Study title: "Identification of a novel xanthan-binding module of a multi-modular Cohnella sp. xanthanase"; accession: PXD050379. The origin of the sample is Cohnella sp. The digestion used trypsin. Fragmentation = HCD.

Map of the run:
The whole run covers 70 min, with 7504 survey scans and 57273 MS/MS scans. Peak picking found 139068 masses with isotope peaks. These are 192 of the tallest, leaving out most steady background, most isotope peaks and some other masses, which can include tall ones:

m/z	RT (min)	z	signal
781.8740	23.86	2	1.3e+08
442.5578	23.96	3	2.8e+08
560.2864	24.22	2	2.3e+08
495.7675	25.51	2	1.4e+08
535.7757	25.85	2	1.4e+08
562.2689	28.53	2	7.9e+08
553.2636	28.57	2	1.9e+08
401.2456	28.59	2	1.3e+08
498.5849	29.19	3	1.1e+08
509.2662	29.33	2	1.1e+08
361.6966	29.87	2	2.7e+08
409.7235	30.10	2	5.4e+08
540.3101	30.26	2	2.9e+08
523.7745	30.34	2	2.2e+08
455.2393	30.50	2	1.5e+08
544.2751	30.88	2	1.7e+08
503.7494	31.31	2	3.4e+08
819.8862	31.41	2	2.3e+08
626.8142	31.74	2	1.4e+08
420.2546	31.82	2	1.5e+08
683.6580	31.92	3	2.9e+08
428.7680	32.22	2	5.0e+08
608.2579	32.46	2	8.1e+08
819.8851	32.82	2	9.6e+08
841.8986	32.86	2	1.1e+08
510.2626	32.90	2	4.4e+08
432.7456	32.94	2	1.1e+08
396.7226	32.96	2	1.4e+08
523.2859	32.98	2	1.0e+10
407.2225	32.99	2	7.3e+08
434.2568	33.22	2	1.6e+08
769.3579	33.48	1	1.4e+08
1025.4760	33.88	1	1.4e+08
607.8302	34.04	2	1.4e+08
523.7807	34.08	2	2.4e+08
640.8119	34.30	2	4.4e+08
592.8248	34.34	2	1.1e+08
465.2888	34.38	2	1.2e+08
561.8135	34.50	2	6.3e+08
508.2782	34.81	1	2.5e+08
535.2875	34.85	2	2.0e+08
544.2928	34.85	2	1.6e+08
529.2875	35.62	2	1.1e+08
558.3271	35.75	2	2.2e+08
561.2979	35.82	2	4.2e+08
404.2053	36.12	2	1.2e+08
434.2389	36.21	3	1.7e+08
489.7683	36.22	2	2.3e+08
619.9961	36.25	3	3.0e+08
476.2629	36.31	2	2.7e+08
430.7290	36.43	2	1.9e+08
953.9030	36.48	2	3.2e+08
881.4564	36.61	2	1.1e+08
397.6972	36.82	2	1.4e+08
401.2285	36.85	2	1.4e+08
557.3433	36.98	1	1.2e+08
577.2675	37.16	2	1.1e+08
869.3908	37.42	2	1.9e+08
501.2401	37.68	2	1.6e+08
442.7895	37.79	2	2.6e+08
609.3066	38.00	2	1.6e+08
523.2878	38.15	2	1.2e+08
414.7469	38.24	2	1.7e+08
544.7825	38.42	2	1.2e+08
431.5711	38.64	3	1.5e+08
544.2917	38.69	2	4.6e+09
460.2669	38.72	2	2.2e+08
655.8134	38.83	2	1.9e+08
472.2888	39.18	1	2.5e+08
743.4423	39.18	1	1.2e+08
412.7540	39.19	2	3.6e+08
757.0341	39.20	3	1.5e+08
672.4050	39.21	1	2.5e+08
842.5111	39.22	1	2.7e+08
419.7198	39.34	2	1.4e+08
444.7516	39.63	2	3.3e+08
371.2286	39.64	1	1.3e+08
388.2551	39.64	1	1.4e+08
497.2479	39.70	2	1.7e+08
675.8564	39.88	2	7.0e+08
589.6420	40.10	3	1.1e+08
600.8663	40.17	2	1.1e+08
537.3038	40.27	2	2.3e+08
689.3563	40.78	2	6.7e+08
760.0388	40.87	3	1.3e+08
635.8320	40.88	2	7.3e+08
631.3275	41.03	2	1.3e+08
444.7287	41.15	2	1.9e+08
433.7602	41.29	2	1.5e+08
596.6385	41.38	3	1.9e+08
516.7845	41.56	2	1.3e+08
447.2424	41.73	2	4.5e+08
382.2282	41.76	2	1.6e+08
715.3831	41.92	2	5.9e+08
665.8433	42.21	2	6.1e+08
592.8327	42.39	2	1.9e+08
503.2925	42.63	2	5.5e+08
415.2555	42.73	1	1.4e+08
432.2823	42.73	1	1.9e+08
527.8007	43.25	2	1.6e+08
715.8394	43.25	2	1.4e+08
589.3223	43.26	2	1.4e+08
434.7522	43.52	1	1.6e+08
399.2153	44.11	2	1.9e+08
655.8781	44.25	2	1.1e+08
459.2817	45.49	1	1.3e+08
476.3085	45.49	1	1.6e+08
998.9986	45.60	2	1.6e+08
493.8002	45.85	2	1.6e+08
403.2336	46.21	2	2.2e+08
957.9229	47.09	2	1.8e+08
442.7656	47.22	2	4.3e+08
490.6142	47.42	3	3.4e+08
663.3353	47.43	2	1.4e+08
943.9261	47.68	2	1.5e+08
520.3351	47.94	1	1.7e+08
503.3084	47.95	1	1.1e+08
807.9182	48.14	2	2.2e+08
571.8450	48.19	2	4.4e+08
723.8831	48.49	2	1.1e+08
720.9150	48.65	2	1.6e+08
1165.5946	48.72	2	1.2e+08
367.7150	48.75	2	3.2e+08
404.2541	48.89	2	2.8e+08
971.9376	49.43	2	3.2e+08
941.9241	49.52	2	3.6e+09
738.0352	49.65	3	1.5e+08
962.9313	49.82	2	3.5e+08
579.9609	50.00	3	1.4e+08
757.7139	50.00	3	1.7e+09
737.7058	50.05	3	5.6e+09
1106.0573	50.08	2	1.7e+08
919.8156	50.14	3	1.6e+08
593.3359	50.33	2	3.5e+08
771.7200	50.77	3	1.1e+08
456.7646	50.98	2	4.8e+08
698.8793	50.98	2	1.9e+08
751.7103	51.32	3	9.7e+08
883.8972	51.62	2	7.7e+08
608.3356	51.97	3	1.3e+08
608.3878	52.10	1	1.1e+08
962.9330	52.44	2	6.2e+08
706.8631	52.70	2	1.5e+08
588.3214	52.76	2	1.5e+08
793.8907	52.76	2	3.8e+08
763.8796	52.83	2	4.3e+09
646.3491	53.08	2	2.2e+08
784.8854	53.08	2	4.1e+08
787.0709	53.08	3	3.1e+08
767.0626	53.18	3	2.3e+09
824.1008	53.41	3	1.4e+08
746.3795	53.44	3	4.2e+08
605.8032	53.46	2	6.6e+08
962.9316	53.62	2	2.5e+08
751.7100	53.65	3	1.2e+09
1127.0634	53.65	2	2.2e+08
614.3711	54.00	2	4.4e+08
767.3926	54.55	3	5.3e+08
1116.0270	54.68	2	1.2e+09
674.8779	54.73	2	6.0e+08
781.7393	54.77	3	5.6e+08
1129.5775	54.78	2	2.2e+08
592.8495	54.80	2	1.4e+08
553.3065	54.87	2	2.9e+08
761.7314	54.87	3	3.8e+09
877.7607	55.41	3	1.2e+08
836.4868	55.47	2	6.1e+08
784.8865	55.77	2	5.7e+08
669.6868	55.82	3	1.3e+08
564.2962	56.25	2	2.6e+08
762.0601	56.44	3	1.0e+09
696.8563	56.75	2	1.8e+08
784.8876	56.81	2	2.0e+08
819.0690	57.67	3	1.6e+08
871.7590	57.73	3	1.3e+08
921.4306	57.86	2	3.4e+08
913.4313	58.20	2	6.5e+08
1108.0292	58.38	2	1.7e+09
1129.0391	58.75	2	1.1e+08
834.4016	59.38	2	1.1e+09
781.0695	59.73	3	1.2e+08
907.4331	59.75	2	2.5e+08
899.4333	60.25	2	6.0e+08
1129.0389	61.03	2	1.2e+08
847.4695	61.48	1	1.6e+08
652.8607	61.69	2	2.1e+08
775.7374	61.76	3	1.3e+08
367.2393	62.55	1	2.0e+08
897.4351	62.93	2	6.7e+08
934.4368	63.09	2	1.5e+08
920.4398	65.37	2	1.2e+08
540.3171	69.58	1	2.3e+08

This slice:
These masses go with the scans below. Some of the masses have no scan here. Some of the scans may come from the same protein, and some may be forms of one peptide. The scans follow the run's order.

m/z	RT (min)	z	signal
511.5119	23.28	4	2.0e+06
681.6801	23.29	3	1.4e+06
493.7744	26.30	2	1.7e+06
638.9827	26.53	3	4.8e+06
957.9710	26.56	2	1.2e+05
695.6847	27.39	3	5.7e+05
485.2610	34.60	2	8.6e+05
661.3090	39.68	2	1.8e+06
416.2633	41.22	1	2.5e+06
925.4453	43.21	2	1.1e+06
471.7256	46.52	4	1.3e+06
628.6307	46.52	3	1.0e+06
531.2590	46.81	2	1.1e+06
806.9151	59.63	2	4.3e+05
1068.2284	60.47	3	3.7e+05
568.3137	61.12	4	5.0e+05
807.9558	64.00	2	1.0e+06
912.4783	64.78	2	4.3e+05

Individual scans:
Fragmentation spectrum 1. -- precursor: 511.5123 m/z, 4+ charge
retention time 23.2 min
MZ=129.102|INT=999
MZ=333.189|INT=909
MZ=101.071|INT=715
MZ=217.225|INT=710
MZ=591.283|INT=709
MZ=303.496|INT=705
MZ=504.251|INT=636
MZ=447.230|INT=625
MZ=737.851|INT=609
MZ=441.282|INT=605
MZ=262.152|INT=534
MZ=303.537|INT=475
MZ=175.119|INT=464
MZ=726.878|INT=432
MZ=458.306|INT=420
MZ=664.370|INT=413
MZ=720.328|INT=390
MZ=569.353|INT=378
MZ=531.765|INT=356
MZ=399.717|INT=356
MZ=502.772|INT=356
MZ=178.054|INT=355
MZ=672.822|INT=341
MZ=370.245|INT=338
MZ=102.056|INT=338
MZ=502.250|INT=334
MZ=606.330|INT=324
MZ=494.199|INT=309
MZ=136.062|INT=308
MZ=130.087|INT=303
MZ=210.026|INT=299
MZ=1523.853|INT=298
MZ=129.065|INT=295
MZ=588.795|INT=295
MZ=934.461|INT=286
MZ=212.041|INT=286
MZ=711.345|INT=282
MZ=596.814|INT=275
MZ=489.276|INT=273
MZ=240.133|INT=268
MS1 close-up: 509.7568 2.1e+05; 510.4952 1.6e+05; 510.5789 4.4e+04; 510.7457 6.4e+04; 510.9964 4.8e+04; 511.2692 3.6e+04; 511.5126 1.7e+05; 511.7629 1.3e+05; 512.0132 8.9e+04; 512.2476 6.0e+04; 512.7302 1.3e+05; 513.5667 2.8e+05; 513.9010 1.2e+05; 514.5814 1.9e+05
Labelled peaks: 175.12 y1 | 262.15 y2 | 333.19 y3 | 447.23 y4 | 504.25 y5 | 591.28 y6 | 720.33 y7 | 934.46 y9 | 737.85 y14(2+) | 370.25 b3 | 441.28 b4 | 726.88 b13(2+) | 240.13 b2-NH3 | 596.81 b11-H2O(2+) | 101.07 imm Q | 102.06 imm E
Interpretation: KQLAQSSQTHTIESGNASR
Chance of being right: 99%
Close rivals: none
From: PspA/IM30 family protein (KB449_21300, A0ABT6TL28, Cohnella hashimotonis)

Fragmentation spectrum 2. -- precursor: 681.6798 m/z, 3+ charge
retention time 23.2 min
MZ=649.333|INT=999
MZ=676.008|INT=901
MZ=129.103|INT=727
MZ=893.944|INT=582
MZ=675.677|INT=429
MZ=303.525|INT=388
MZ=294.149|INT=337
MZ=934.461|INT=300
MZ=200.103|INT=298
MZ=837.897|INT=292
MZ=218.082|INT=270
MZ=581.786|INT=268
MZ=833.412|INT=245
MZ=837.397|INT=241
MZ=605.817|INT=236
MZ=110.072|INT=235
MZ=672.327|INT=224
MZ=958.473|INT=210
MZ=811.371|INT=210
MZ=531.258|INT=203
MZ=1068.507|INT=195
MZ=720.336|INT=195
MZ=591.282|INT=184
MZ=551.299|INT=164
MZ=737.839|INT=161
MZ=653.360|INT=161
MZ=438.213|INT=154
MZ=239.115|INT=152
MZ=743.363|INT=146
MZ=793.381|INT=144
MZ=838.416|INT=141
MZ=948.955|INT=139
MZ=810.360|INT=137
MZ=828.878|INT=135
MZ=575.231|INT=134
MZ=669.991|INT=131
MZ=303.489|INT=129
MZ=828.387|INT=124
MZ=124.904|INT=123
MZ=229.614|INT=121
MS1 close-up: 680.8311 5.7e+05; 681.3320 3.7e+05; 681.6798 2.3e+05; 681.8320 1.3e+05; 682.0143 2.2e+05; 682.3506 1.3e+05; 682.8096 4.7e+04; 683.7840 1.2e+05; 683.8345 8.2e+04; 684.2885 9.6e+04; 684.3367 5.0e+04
Same neutral mass as scan 1, at another charge and at about the same time. Recurring here: that scan's y6, y7, y9 and y14(2+).
Labelled peaks: 591.28 y6 | 720.34 y7 | 833.41 y8 | 934.46 y9 | 737.84 y14(2+) | 837.40 y16(2+) | 893.94 y17(2+) | 605.82 b11(2+) | 828.39 y16-H2O(2+) | 828.88 y16-NH3(2+) | 948.96 y18-H2O(2+) | 653.36 b12-H2O(2+) | 675.68 parent-H2O(3+) | 676.01 parent-NH3(3+) | 200.10 int AQ | 239.12 int TH | 110.07 imm H | 837.90 y16(2+) isotope
Interpretation: KQLAQSSQTHTIESGNASR
Chance of being right: 90%
Close rivals: none
From: PspA/IM30 family protein (KB449_21300, A0ABT6TL28, Cohnella hashimotonis)

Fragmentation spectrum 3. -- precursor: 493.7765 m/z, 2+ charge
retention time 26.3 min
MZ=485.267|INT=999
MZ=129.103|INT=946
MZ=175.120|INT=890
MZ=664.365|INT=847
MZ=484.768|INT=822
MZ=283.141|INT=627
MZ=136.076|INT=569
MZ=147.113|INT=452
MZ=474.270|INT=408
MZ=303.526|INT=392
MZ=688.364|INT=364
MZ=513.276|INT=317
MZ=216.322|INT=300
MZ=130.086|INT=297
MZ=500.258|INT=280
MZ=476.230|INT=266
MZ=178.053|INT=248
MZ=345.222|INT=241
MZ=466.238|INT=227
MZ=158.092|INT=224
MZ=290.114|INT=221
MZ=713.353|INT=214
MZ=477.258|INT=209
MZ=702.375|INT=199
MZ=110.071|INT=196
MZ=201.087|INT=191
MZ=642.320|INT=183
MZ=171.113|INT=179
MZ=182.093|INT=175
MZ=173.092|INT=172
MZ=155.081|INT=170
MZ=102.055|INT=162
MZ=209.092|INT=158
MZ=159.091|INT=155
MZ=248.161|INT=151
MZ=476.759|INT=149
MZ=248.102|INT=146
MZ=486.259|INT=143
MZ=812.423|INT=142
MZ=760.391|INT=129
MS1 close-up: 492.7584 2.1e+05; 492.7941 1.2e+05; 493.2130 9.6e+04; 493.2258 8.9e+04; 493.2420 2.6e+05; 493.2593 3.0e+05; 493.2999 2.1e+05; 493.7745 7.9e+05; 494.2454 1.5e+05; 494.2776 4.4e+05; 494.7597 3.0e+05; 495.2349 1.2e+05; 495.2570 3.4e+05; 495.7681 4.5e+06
Labelled peaks: 175.12 y1 | 345.22 y3 | 474.27 y4 | 702.38 y6 | 513.28 b4 | 642.32 b5 | 713.35 b6 | 812.42 b7 | 158.09 y1-NH3 | 484.77 parent-H2O(2+) | 102.06 imm E | 485.27 parent-H2O(2+) isotope
Interpretation: QRLDEAVR
Chance of being right: 98%
Close rivals: none
From: PspA/IM30 family protein (KB449_21300, A0ABT6TL28, Cohnella hashimotonis)

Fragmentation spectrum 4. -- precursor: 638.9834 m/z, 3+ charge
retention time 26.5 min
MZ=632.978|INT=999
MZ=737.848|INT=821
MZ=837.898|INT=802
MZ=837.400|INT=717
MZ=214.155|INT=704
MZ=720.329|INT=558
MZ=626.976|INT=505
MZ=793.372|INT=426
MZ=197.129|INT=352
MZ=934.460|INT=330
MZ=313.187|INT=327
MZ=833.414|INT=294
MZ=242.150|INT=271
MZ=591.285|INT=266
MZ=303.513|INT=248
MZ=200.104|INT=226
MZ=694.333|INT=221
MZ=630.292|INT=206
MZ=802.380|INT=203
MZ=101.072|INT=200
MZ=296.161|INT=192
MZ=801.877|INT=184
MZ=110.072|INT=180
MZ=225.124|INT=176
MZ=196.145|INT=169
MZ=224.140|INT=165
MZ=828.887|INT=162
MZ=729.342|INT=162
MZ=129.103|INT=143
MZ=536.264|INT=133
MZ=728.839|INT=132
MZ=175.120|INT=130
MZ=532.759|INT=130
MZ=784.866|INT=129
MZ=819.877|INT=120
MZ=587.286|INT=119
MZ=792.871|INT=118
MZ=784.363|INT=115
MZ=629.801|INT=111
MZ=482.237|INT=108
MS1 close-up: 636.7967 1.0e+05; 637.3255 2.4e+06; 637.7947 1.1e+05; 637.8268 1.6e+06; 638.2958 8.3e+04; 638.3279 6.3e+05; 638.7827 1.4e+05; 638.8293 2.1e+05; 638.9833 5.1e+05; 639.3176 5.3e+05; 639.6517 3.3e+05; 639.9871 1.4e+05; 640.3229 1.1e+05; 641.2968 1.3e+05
Relative to scan 2, this peptide measures about 128.09 Da lighter. The peaks in common include that scan's y6, y7, y8, y9, y14(2+) and y16(2+).
Labelled peaks: 175.12 y1 | 591.29 y6 | 720.33 y7 | 833.41 y8 | 934.46 y9 | 536.26 y10(2+) | 694.33 y13(2+) | 737.85 y14(2+) | 801.88 y15(2+) | 837.40 y16(2+) | 242.15 b2 | 313.19 b3 | 728.84 y14-H2O(2+) | 729.34 y14-NH3(2+) | 792.87 y15-H2O(2+) | 793.37 y15-NH3(2+) | 828.89 y16-NH3(2+) | 224.14 b2-H2O | 225.12 b2-NH3 | 296.16 b3-NH3 | 482.24 b9-H2O(2+) | 532.76 b10-H2O(2+) | 101.07 a1 | 214.16 a2 | 632.98 parent-H2O(3+) | 200.10 int AQ | 110.07 imm H | 802.38 y15(2+) isotope | 837.90 y16(2+) isotope
Interpretation: QLAQSSQTHTIESGNASR
Chance of being right: 99%
Close rivals: none
From: PspA/IM30 family protein (KB449_21300, A0ABT6TL28, Cohnella hashimotonis)

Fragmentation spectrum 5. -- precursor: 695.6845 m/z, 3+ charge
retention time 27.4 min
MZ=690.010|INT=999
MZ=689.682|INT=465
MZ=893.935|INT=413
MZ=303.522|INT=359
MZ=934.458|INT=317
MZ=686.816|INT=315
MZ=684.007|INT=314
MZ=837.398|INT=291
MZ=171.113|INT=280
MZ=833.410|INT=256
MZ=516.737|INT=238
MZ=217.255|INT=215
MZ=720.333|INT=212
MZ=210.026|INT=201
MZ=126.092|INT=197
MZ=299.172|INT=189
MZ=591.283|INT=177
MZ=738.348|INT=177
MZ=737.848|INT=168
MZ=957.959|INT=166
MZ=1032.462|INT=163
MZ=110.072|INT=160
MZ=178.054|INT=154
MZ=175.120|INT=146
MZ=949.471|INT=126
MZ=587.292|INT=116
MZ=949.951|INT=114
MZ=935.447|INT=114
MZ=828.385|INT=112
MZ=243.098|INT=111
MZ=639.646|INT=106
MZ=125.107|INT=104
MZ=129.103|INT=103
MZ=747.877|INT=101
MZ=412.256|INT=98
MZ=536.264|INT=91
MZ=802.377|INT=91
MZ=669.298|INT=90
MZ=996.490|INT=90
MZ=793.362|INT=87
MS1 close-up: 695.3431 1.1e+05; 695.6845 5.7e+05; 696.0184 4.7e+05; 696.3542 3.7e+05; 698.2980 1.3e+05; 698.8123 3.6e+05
Compared with scan 1, this peptide measures about 42.01 Da heavier. Recurring here: scan 1's y1, y6, y7, y9 and y14(2+). Moved by the same mass, divided by the ion's charge: scan 1's b3 to 412.26, b13(2+) to 747.88.
Labelled peaks: 175.12 y1 | 591.28 y6 | 720.33 y7 | 833.41 y8 | 934.46 y9 | 536.26 y10(2+) | 737.85 y14(2+) | 837.40 y16(2+) | 893.94 y17(2+) | 957.96 y18(2+) | 171.11 b1 | 299.17 b2 | 412.26 b3 | 747.88 b13(2+) | 793.36 y15-NH3(2+) | 828.39 y16-H2O(2+) | 689.68 parent-H2O(3+) | 690.01 parent-NH3(3+) | 110.07 imm H | 738.35 y14(2+) isotope
Interpretation: (+42.01)-KQLAQSSQTHTIESGNASR
Chance of being right: 85%
Close rivals: none
From: PspA/IM30 family protein (KB449_21300, A0ABT6TL28, Cohnella hashimotonis)

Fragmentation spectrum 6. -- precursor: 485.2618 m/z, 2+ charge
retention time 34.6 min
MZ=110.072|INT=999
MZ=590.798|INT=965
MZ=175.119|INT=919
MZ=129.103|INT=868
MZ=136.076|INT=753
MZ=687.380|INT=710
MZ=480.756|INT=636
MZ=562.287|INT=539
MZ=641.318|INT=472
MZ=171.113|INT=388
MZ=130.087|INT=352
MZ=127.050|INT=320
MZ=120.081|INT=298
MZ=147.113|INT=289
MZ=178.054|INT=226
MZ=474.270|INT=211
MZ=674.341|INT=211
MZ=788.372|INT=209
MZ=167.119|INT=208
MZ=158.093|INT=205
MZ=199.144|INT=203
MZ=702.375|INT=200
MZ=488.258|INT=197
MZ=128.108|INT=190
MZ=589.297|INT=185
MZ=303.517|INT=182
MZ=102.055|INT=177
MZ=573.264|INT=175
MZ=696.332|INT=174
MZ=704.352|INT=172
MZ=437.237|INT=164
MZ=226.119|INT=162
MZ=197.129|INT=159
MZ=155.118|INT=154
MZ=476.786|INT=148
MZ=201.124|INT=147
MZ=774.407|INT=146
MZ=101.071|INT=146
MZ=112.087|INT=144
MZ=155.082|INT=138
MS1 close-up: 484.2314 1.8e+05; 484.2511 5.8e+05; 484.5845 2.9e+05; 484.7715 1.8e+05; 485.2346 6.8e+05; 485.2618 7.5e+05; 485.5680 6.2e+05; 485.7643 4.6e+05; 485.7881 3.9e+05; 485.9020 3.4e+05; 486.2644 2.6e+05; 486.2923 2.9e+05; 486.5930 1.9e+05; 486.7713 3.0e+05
Compared with scan 3, this peptide measures about 17.03 Da lighter. The peaks in common include that scan's y1, y4 and y6. Moved by the same mass: that scan's b6 to 696.33.
Labelled peaks: 175.12 y1 | 474.27 y4 | 589.30 y5 | 702.38 y6 | 696.33 b6 | 158.09 y1-NH3 | 101.07 imm Q | 102.06 imm E | 112.09 imm R-NH3
Interpretation: (-17.03)-QRLDEAVR
Chance of being right: 90%
Close rivals: none
From: PspA/IM30 family protein (KB449_21300, A0ABT6TL28, Cohnella hashimotonis)

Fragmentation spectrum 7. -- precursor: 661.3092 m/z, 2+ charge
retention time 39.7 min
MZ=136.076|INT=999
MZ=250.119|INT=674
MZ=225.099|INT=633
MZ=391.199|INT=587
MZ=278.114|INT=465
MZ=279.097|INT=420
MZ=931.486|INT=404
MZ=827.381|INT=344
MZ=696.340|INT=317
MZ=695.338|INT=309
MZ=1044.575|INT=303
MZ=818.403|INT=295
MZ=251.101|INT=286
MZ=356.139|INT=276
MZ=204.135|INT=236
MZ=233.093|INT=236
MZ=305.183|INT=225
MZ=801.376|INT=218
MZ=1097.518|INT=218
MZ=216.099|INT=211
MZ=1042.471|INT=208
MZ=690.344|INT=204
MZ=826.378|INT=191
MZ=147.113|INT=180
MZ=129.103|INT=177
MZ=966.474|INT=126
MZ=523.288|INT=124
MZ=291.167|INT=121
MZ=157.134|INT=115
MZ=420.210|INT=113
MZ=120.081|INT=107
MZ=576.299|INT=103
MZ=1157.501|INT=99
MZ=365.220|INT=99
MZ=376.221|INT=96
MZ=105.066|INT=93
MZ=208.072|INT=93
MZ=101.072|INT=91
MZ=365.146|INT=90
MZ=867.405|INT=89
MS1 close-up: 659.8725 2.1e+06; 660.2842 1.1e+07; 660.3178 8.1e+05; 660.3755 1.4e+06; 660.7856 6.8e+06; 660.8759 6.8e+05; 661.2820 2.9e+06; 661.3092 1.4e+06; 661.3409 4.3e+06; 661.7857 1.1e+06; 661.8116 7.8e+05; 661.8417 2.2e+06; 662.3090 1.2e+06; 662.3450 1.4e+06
Labelled peaks: 147.11 y1 | 365.22 y3 | 867.41 y7 | 966.47 y8 | 1097.52 y9 | 225.10 b2 | 356.14 b3 | 365.15 b6(2+) | 129.10 y1-H2O | 576.30 y5-NH3 | 690.34 y6-NH3 | 1157.50 b10-H2O | 120.08 imm F
Interpretation: SHMVC(+57.02)NIDFAK
Chance of being right: 99%
Close rivals: none
From: Glucose-1-phosphate adenylyltransferase subunit GlgD (glgD, A0ABT6TEQ2, Cohnella hashimotonis)

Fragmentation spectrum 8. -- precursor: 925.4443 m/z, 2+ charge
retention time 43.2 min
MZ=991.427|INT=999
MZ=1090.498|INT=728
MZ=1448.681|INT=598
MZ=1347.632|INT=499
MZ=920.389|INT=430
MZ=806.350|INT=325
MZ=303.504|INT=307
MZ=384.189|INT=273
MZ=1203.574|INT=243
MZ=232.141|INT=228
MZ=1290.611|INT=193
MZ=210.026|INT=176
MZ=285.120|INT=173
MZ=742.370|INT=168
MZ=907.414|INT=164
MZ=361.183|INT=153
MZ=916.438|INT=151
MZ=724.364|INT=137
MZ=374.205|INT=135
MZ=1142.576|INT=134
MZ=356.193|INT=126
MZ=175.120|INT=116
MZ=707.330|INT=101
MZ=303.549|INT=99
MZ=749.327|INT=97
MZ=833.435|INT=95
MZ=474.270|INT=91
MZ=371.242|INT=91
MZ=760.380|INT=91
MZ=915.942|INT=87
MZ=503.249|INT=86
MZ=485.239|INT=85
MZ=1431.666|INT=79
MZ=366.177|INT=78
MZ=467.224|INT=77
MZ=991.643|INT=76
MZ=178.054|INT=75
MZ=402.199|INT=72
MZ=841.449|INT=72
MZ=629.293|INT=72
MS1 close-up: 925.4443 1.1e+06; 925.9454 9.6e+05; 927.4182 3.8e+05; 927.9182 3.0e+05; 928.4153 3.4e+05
Labelled peaks: 175.12 y1 | 232.14 y2 | 361.18 y3 | 474.27 y4 | 749.33 y6 | 806.35 y7 | 920.39 y8 | 991.43 y9 | 1090.50 y10 | 1203.57 y11 | 1290.61 y12 | 1347.63 y13 | 1448.68 y14 | 402.20 b5 | 503.25 b6 | 760.38 b9 | 1431.67 y14-NH3 | 285.12 b4-H2O | 384.19 b5-H2O | 485.24 b6-H2O | 629.29 b8-H2O | 742.37 b9-H2O | 841.45 b10-H2O | 374.21 a5 | 916.44 parent-H2O(2+)
Interpretation: AGSSVTGSLVANGC(+57.02)DIEGR
Chance of being right: 99%
Close rivals: none
From: Glucose-1-phosphate adenylyltransferase subunit GlgD (glgD, A0ABT6TEQ2, Cohnella hashimotonis)

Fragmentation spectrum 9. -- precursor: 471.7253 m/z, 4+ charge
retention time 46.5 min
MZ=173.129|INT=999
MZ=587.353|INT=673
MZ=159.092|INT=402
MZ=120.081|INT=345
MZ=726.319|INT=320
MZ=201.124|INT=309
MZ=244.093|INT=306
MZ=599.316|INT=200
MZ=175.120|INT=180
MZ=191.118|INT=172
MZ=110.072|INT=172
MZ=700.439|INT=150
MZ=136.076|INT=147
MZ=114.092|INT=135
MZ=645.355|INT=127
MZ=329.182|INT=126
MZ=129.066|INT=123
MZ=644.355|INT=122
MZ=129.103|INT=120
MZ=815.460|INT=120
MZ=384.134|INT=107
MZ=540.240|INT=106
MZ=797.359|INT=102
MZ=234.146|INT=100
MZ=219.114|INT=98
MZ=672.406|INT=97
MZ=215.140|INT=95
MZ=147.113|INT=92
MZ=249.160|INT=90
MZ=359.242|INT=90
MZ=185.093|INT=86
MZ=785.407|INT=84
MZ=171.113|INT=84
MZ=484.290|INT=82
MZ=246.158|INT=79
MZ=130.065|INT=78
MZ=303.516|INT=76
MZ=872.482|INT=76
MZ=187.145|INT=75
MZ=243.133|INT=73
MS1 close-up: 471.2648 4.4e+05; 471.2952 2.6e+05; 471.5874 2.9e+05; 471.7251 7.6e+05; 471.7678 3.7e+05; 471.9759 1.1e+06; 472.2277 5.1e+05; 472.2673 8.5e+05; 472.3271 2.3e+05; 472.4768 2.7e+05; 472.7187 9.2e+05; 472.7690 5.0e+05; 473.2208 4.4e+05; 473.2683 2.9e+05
Labelled peaks: 147.11 y1 | 234.15 y2 | 484.29 y4 | 599.32 y5 | 201.12 b2 | 129.10 y1-H2O | 173.13 a2 | 384.13 int MDH | 110.07 imm H | 159.09 imm W
Interpretation: SLMDHLGSGSNWDLHSK
Chance of being right: 90%
Close rivals: none
From: Glucose-1-phosphate adenylyltransferase subunit GlgD (glgD, A0ABT6TEQ2, Cohnella hashimotonis)

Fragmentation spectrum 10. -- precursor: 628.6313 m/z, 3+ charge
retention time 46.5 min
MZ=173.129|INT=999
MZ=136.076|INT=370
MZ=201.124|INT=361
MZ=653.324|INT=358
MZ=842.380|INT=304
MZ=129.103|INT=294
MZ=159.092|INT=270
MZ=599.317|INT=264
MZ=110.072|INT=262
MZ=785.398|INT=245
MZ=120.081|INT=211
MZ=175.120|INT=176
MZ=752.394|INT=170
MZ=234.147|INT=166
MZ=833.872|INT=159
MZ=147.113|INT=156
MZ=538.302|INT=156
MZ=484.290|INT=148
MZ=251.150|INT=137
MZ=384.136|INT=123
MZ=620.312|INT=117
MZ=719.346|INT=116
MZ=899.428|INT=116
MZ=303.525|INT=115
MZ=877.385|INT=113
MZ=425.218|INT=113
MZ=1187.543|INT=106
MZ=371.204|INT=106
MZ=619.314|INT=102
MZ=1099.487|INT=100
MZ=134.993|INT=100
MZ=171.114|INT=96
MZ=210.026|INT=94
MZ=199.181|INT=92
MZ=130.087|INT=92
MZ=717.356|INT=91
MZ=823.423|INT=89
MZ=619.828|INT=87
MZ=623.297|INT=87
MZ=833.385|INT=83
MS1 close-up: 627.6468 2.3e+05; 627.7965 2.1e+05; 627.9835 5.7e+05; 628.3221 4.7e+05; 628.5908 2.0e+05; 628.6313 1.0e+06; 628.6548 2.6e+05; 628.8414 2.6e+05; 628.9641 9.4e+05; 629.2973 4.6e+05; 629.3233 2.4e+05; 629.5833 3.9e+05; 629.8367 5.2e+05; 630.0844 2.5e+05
Same neutral mass as scan 9, in a different charge state and at about the same time. Shared peaks include scan 9's b2, y1, y2, y4 and y5.
Labelled peaks: 147.11 y1 | 234.15 y2 | 371.20 y3 | 484.29 y4 | 599.32 y5 | 785.40 y6 | 899.43 y7 | 1187.54 y11 | 719.35 y13(2+) | 842.38 y15(2+) | 201.12 b2 | 1099.49 b11 | 129.10 y1-H2O | 130.09 y1-NH3 | 833.39 y15-H2O(2+) | 833.87 y15-NH3(2+) | 173.13 a2 | 171.11 int LG | 251.15 int HL | 384.14 int MDH | 110.07 imm H | 159.09 imm W
Interpretation: SLMDHLGSGSNWDLHSK
Chance of being right: 99%
Close rivals: none
From: Glucose-1-phosphate adenylyltransferase subunit GlgD (glgD, A0ABT6TEQ2, Cohnella hashimotonis)

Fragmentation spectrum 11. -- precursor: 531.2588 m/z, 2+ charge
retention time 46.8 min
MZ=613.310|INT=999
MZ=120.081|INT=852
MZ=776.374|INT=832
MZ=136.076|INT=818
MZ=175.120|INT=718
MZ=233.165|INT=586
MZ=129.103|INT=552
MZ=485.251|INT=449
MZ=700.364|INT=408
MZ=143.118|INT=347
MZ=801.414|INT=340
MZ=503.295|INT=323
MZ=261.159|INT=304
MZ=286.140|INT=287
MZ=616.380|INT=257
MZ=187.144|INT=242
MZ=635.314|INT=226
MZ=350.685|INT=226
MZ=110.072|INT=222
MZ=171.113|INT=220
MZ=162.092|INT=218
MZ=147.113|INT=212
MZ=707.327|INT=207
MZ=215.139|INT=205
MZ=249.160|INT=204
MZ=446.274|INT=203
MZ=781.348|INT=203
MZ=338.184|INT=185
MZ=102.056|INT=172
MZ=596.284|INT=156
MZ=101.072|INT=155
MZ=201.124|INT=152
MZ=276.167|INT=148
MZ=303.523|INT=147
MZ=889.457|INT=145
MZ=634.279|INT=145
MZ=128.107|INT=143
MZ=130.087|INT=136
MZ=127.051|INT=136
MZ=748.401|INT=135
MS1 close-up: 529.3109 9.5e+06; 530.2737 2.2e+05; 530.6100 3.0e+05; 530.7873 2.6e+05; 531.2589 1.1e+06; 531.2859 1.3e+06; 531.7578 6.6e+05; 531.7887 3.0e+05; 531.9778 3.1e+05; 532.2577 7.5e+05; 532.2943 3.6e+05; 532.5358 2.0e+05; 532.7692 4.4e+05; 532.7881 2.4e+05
Labelled peaks: 175.12 y1 | 338.18 y2 | 485.25 y3 | 613.31 y4 | 776.37 y5 | 889.46 y6 | 286.14 b3 | 596.28 y4-NH3 | 101.07 imm Q | 120.08 imm F | 136.08 imm Y
Interpretation: GDLYQFYR
Chance of being right: 99%
Close rivals: none
From: Glucose-1-phosphate adenylyltransferase subunit GlgD (glgD, A0ABT6TEQ2, Cohnella hashimotonis)

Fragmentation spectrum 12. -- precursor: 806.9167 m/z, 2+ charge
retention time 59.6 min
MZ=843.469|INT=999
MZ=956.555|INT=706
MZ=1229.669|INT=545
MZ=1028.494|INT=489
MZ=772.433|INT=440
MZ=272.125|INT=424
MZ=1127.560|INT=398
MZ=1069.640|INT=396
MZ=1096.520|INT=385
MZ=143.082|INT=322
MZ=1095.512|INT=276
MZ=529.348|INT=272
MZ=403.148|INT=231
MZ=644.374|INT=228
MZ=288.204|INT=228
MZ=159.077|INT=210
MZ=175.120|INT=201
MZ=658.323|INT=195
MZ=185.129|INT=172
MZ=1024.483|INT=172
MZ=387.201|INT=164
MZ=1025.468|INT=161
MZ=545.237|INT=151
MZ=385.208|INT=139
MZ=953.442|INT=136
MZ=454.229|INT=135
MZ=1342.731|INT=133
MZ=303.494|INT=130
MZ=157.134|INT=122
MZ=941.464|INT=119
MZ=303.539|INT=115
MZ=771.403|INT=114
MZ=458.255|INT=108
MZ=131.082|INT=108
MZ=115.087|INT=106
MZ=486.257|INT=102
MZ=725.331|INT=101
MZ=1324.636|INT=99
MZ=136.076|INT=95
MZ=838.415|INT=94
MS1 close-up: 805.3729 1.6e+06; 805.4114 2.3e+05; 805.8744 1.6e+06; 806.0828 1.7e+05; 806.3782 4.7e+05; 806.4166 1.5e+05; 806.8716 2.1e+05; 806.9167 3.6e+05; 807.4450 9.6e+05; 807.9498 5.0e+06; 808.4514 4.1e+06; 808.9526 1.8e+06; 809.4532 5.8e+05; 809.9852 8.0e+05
Labelled peaks: 175.12 y1 | 288.20 y2 | 941.46 y7 | 1028.49 y8 | 1127.56 y9 | 185.13 b2 | 486.26 b5 | 1324.64 y11-NH3 | 157.13 a2 | 136.08 imm Y
Interpretation: LASDVVSMEMYVLR
Chance of being right: 90%
Close rivals: none
From: Glucose-1-phosphate adenylyltransferase subunit GlgD (glgD, A0ABT6TEQ2, Cohnella hashimotonis)

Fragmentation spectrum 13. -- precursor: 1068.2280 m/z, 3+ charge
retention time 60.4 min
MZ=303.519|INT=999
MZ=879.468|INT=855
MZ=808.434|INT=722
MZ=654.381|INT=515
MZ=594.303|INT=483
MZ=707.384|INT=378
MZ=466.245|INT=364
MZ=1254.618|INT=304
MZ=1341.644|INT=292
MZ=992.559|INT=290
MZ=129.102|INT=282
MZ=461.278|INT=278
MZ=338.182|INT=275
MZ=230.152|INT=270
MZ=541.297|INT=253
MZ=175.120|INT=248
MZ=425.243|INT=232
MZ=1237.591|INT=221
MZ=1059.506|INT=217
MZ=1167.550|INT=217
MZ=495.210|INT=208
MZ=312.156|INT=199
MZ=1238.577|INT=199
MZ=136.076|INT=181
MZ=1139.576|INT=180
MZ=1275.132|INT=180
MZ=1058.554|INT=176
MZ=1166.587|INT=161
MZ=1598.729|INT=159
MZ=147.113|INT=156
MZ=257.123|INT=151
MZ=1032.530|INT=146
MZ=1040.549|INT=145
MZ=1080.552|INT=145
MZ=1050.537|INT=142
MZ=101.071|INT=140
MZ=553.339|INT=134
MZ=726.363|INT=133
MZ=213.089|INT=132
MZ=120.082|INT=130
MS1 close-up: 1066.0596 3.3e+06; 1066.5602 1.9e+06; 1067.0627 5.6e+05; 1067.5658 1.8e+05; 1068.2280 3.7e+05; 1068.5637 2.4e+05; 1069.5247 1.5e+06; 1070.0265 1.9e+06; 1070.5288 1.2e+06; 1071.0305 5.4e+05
Labelled peaks: 175.12 y1 | 338.18 y2 | 466.25 y3 | 594.30 y4 | 707.38 y5 | 808.43 y6 | 879.47 y7 | 1139.58 y9 | 1254.62 y10 | 1341.64 y11 | 1598.73 y13 | 1275.13 y21(2+) | 230.15 b2 | 541.30 b5 | 654.38 b6 | 1032.53 b18(2+) | 1237.59 y10-NH3 | 726.36 y12-H2O(2+) | 213.09 int PD | 257.12 int QQ | 312.16 int PDV | 425.24 int PDVL | 101.07 imm Q | 136.08 imm Y
Interpretation: TKPDVLPLQELEQLEQSDM(+15.99)IATLQQYR
Chance of being right: 90%
Close rivals: none
From: Uncharacterized protein (KB449_04850, A0ABT6TBS0, Cohnella hashimotonis)

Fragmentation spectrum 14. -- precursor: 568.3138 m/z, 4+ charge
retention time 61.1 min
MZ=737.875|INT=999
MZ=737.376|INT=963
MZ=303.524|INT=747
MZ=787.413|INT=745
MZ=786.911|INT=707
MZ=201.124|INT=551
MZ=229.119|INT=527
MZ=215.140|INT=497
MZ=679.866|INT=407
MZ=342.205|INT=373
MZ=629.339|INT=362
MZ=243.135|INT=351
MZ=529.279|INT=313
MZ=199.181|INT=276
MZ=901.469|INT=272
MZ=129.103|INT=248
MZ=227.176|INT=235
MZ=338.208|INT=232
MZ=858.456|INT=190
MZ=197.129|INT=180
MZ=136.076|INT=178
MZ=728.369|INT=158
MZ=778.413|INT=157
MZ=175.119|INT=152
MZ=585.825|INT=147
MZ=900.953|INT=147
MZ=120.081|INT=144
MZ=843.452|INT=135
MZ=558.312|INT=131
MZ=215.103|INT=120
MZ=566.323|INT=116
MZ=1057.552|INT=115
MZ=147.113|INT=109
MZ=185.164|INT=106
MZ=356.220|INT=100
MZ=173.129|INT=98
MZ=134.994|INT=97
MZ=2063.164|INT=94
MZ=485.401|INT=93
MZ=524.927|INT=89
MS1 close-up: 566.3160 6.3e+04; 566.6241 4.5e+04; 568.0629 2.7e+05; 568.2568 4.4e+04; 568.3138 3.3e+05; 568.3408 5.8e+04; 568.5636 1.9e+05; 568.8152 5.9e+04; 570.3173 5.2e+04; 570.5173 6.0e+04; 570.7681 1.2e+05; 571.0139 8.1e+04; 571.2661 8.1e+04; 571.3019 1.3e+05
Labelled peaks: 175.12 y1 | 558.31 y4 | 858.46 y7 | 1057.55 y9 | 529.28 y9(2+) | 585.83 y10(2+) | 629.34 y11(2+) | 679.87 y12(2+) | 737.38 y13(2+) | 786.91 y14(2+) | 843.45 y15(2+) | 900.95 y16(2+) | 243.14 b2 | 356.22 b3 | 728.37 y13-H2O(2+) | 338.21 b3-H2O | 566.32 b5-H2O | 215.14 a2 | 173.13 int SL-CO | 199.18 int LL-CO | 201.12 int SL | 215.10 int VD | 227.18 int LL | 229.12 int LD | 342.21 int LLD | 120.08 imm F | 737.88 y13(2+) isotope | 787.41 y14(2+) isotope
Interpretation: ELLLDLVDTSLAQGKDHFVR as its M+1 isotope
Chance of being right: 99%
Close rivals: none
From: Glucose-1-phosphate adenylyltransferase subunit GlgD (glgD, A0ABT6TEQ2, Cohnella hashimotonis)

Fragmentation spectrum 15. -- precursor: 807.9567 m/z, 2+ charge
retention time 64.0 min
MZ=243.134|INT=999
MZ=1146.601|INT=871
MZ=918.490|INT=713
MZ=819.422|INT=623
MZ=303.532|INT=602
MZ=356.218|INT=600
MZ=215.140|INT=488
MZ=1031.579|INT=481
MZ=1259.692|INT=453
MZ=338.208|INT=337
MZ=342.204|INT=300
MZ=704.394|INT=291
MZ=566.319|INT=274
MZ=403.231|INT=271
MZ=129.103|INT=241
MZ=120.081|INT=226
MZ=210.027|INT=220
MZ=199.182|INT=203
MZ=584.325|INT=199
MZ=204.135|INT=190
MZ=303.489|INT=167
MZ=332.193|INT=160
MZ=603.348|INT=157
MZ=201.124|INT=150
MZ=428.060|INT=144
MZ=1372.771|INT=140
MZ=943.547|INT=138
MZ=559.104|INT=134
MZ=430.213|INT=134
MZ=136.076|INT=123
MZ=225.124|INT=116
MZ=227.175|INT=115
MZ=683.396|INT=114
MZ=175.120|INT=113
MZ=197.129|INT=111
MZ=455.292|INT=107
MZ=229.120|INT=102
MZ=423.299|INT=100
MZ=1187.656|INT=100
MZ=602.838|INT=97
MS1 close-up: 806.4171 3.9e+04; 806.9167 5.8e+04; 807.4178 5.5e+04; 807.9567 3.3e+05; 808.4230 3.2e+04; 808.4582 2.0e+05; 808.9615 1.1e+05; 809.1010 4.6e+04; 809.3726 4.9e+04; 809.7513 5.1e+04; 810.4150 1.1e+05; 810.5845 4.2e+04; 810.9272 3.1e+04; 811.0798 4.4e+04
Labelled peaks: 204.14 y2 | 332.19 y3 | 403.23 y4 | 603.35 y6 | 704.39 y7 | 819.42 y8 | 918.49 y9 | 1031.58 y10 | 1146.60 y11 | 1259.69 y12 | 1372.77 y13 | 243.13 b2 | 356.22 b3 | 584.33 b5 | 129.10 y1-H2O | 225.12 b2-H2O | 338.21 b3-H2O | 566.32 b5-H2O | 215.14 a2 | 199.18 int LL-CO | 201.12 int SL | 227.18 int LL | 229.12 int LD | 342.20 int LLD
Interpretation: ELLLDLVDTSLAQGK
Chance of being right: 99%
Close rivals: none
From: Glucose-1-phosphate adenylyltransferase subunit GlgD (glgD, A0ABT6TEQ2, Cohnella hashimotonis)

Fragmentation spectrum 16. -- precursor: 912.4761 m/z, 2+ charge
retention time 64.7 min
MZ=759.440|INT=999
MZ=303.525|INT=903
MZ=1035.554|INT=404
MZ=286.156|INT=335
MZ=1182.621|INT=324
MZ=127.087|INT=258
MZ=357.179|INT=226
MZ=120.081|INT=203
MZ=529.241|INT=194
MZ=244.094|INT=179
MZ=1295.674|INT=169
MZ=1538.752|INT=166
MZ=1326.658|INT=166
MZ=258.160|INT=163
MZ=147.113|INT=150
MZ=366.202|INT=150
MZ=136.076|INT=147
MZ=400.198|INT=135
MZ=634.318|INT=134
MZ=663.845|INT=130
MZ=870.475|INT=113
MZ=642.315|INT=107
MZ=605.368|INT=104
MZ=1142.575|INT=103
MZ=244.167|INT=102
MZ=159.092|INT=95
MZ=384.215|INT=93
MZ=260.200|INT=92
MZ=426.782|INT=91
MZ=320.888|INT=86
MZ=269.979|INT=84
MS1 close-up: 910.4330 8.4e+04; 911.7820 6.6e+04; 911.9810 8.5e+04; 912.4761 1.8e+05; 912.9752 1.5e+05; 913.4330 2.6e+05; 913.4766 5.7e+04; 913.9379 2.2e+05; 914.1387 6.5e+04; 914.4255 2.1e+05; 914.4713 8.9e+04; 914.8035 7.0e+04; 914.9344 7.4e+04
Labelled peaks: 147.11 y1 | 605.37 y5 | 759.44 y7 | 1035.55 y9 | 1182.62 y10 | 286.16 b2 | 400.20 b3 | 529.24 b4 | 870.48 y8-H2O | 258.16 a2 | 244.09 int NE | 357.18 int NEL | 120.08 imm F | 159.09 imm W
Interpretation: VWNELFFEPGPIFTK
Chance of being right: 99%
Close rivals: none
From: Glucose-1-phosphate adenylyltransferase subunit GlgD (glgD, A0ABT6TEQ2, Cohnella hashimotonis)

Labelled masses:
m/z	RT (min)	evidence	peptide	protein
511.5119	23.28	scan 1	KQLAQSSQTHTIESGNASR	PspA/IM30 family protein (A0ABT6TL28)
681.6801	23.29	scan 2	KQLAQSSQTHTIESGNASR	PspA/IM30 family protein (A0ABT6TL28)
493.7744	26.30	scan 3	QRLDEAVR	PspA/IM30 family protein (A0ABT6TL28)
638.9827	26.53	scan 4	QLAQSSQTHTIESGNASR	PspA/IM30 family protein (A0ABT6TL28)
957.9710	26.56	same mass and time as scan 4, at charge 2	QLAQSSQTHTIESGNASR	PspA/IM30 family protein (A0ABT6TL28)
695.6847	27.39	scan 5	(+42.01)-KQLAQSSQTHTIESGNASR	PspA/IM30 family protein (A0ABT6TL28)
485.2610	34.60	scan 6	(-17.03)-QRLDEAVR	PspA/IM30 family protein (A0ABT6TL28)
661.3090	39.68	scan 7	SHMVC(+57.02)NIDFAK	glgD
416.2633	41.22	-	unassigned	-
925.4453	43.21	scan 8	AGSSVTGSLVANGC(+57.02)DIEGR	glgD
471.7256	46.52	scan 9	SLMDHLGSGSNWDLHSK	glgD
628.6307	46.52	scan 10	SLMDHLGSGSNWDLHSK	glgD
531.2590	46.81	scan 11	GDLYQFYR	glgD
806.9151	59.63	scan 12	LASDVVSMEMYVLR	glgD
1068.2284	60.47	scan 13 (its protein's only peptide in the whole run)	TKPDVLPLQELEQLEQSDM(+15.99)IATLQQYR	Uncharacterized protein (A0ABT6TBS0) (rests on one peptide)
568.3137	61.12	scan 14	ELLLDLVDTSLAQGKDHFVR as its M+1 isotope	glgD
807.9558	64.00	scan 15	ELLLDLVDTSLAQGK	glgD
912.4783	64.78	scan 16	VWNELFFEPGPIFTK	glgD

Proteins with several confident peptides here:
- Scans 1, 2, 3, 4, 5 and 6: 3 peptides of PspA/IM30 family protein (KB449_21300, A0ABT6TL28, Cohnella hashimotonis). These scans cover residues 59-66 and 150-168 of its 231 residues.
- Scans 7, 8, 9, 10, 11, 12, 14, 15 and 16: 8 peptides of Glucose-1-phosphate adenylyltransferase subunit GlgD (glgD, A0ABT6TEQ2, Cohnella hashimotonis). These scans cover residues 64-80, 100-107, 125-135, 183-196, 198-217, 259-273 and 284-302 of its 370 residues.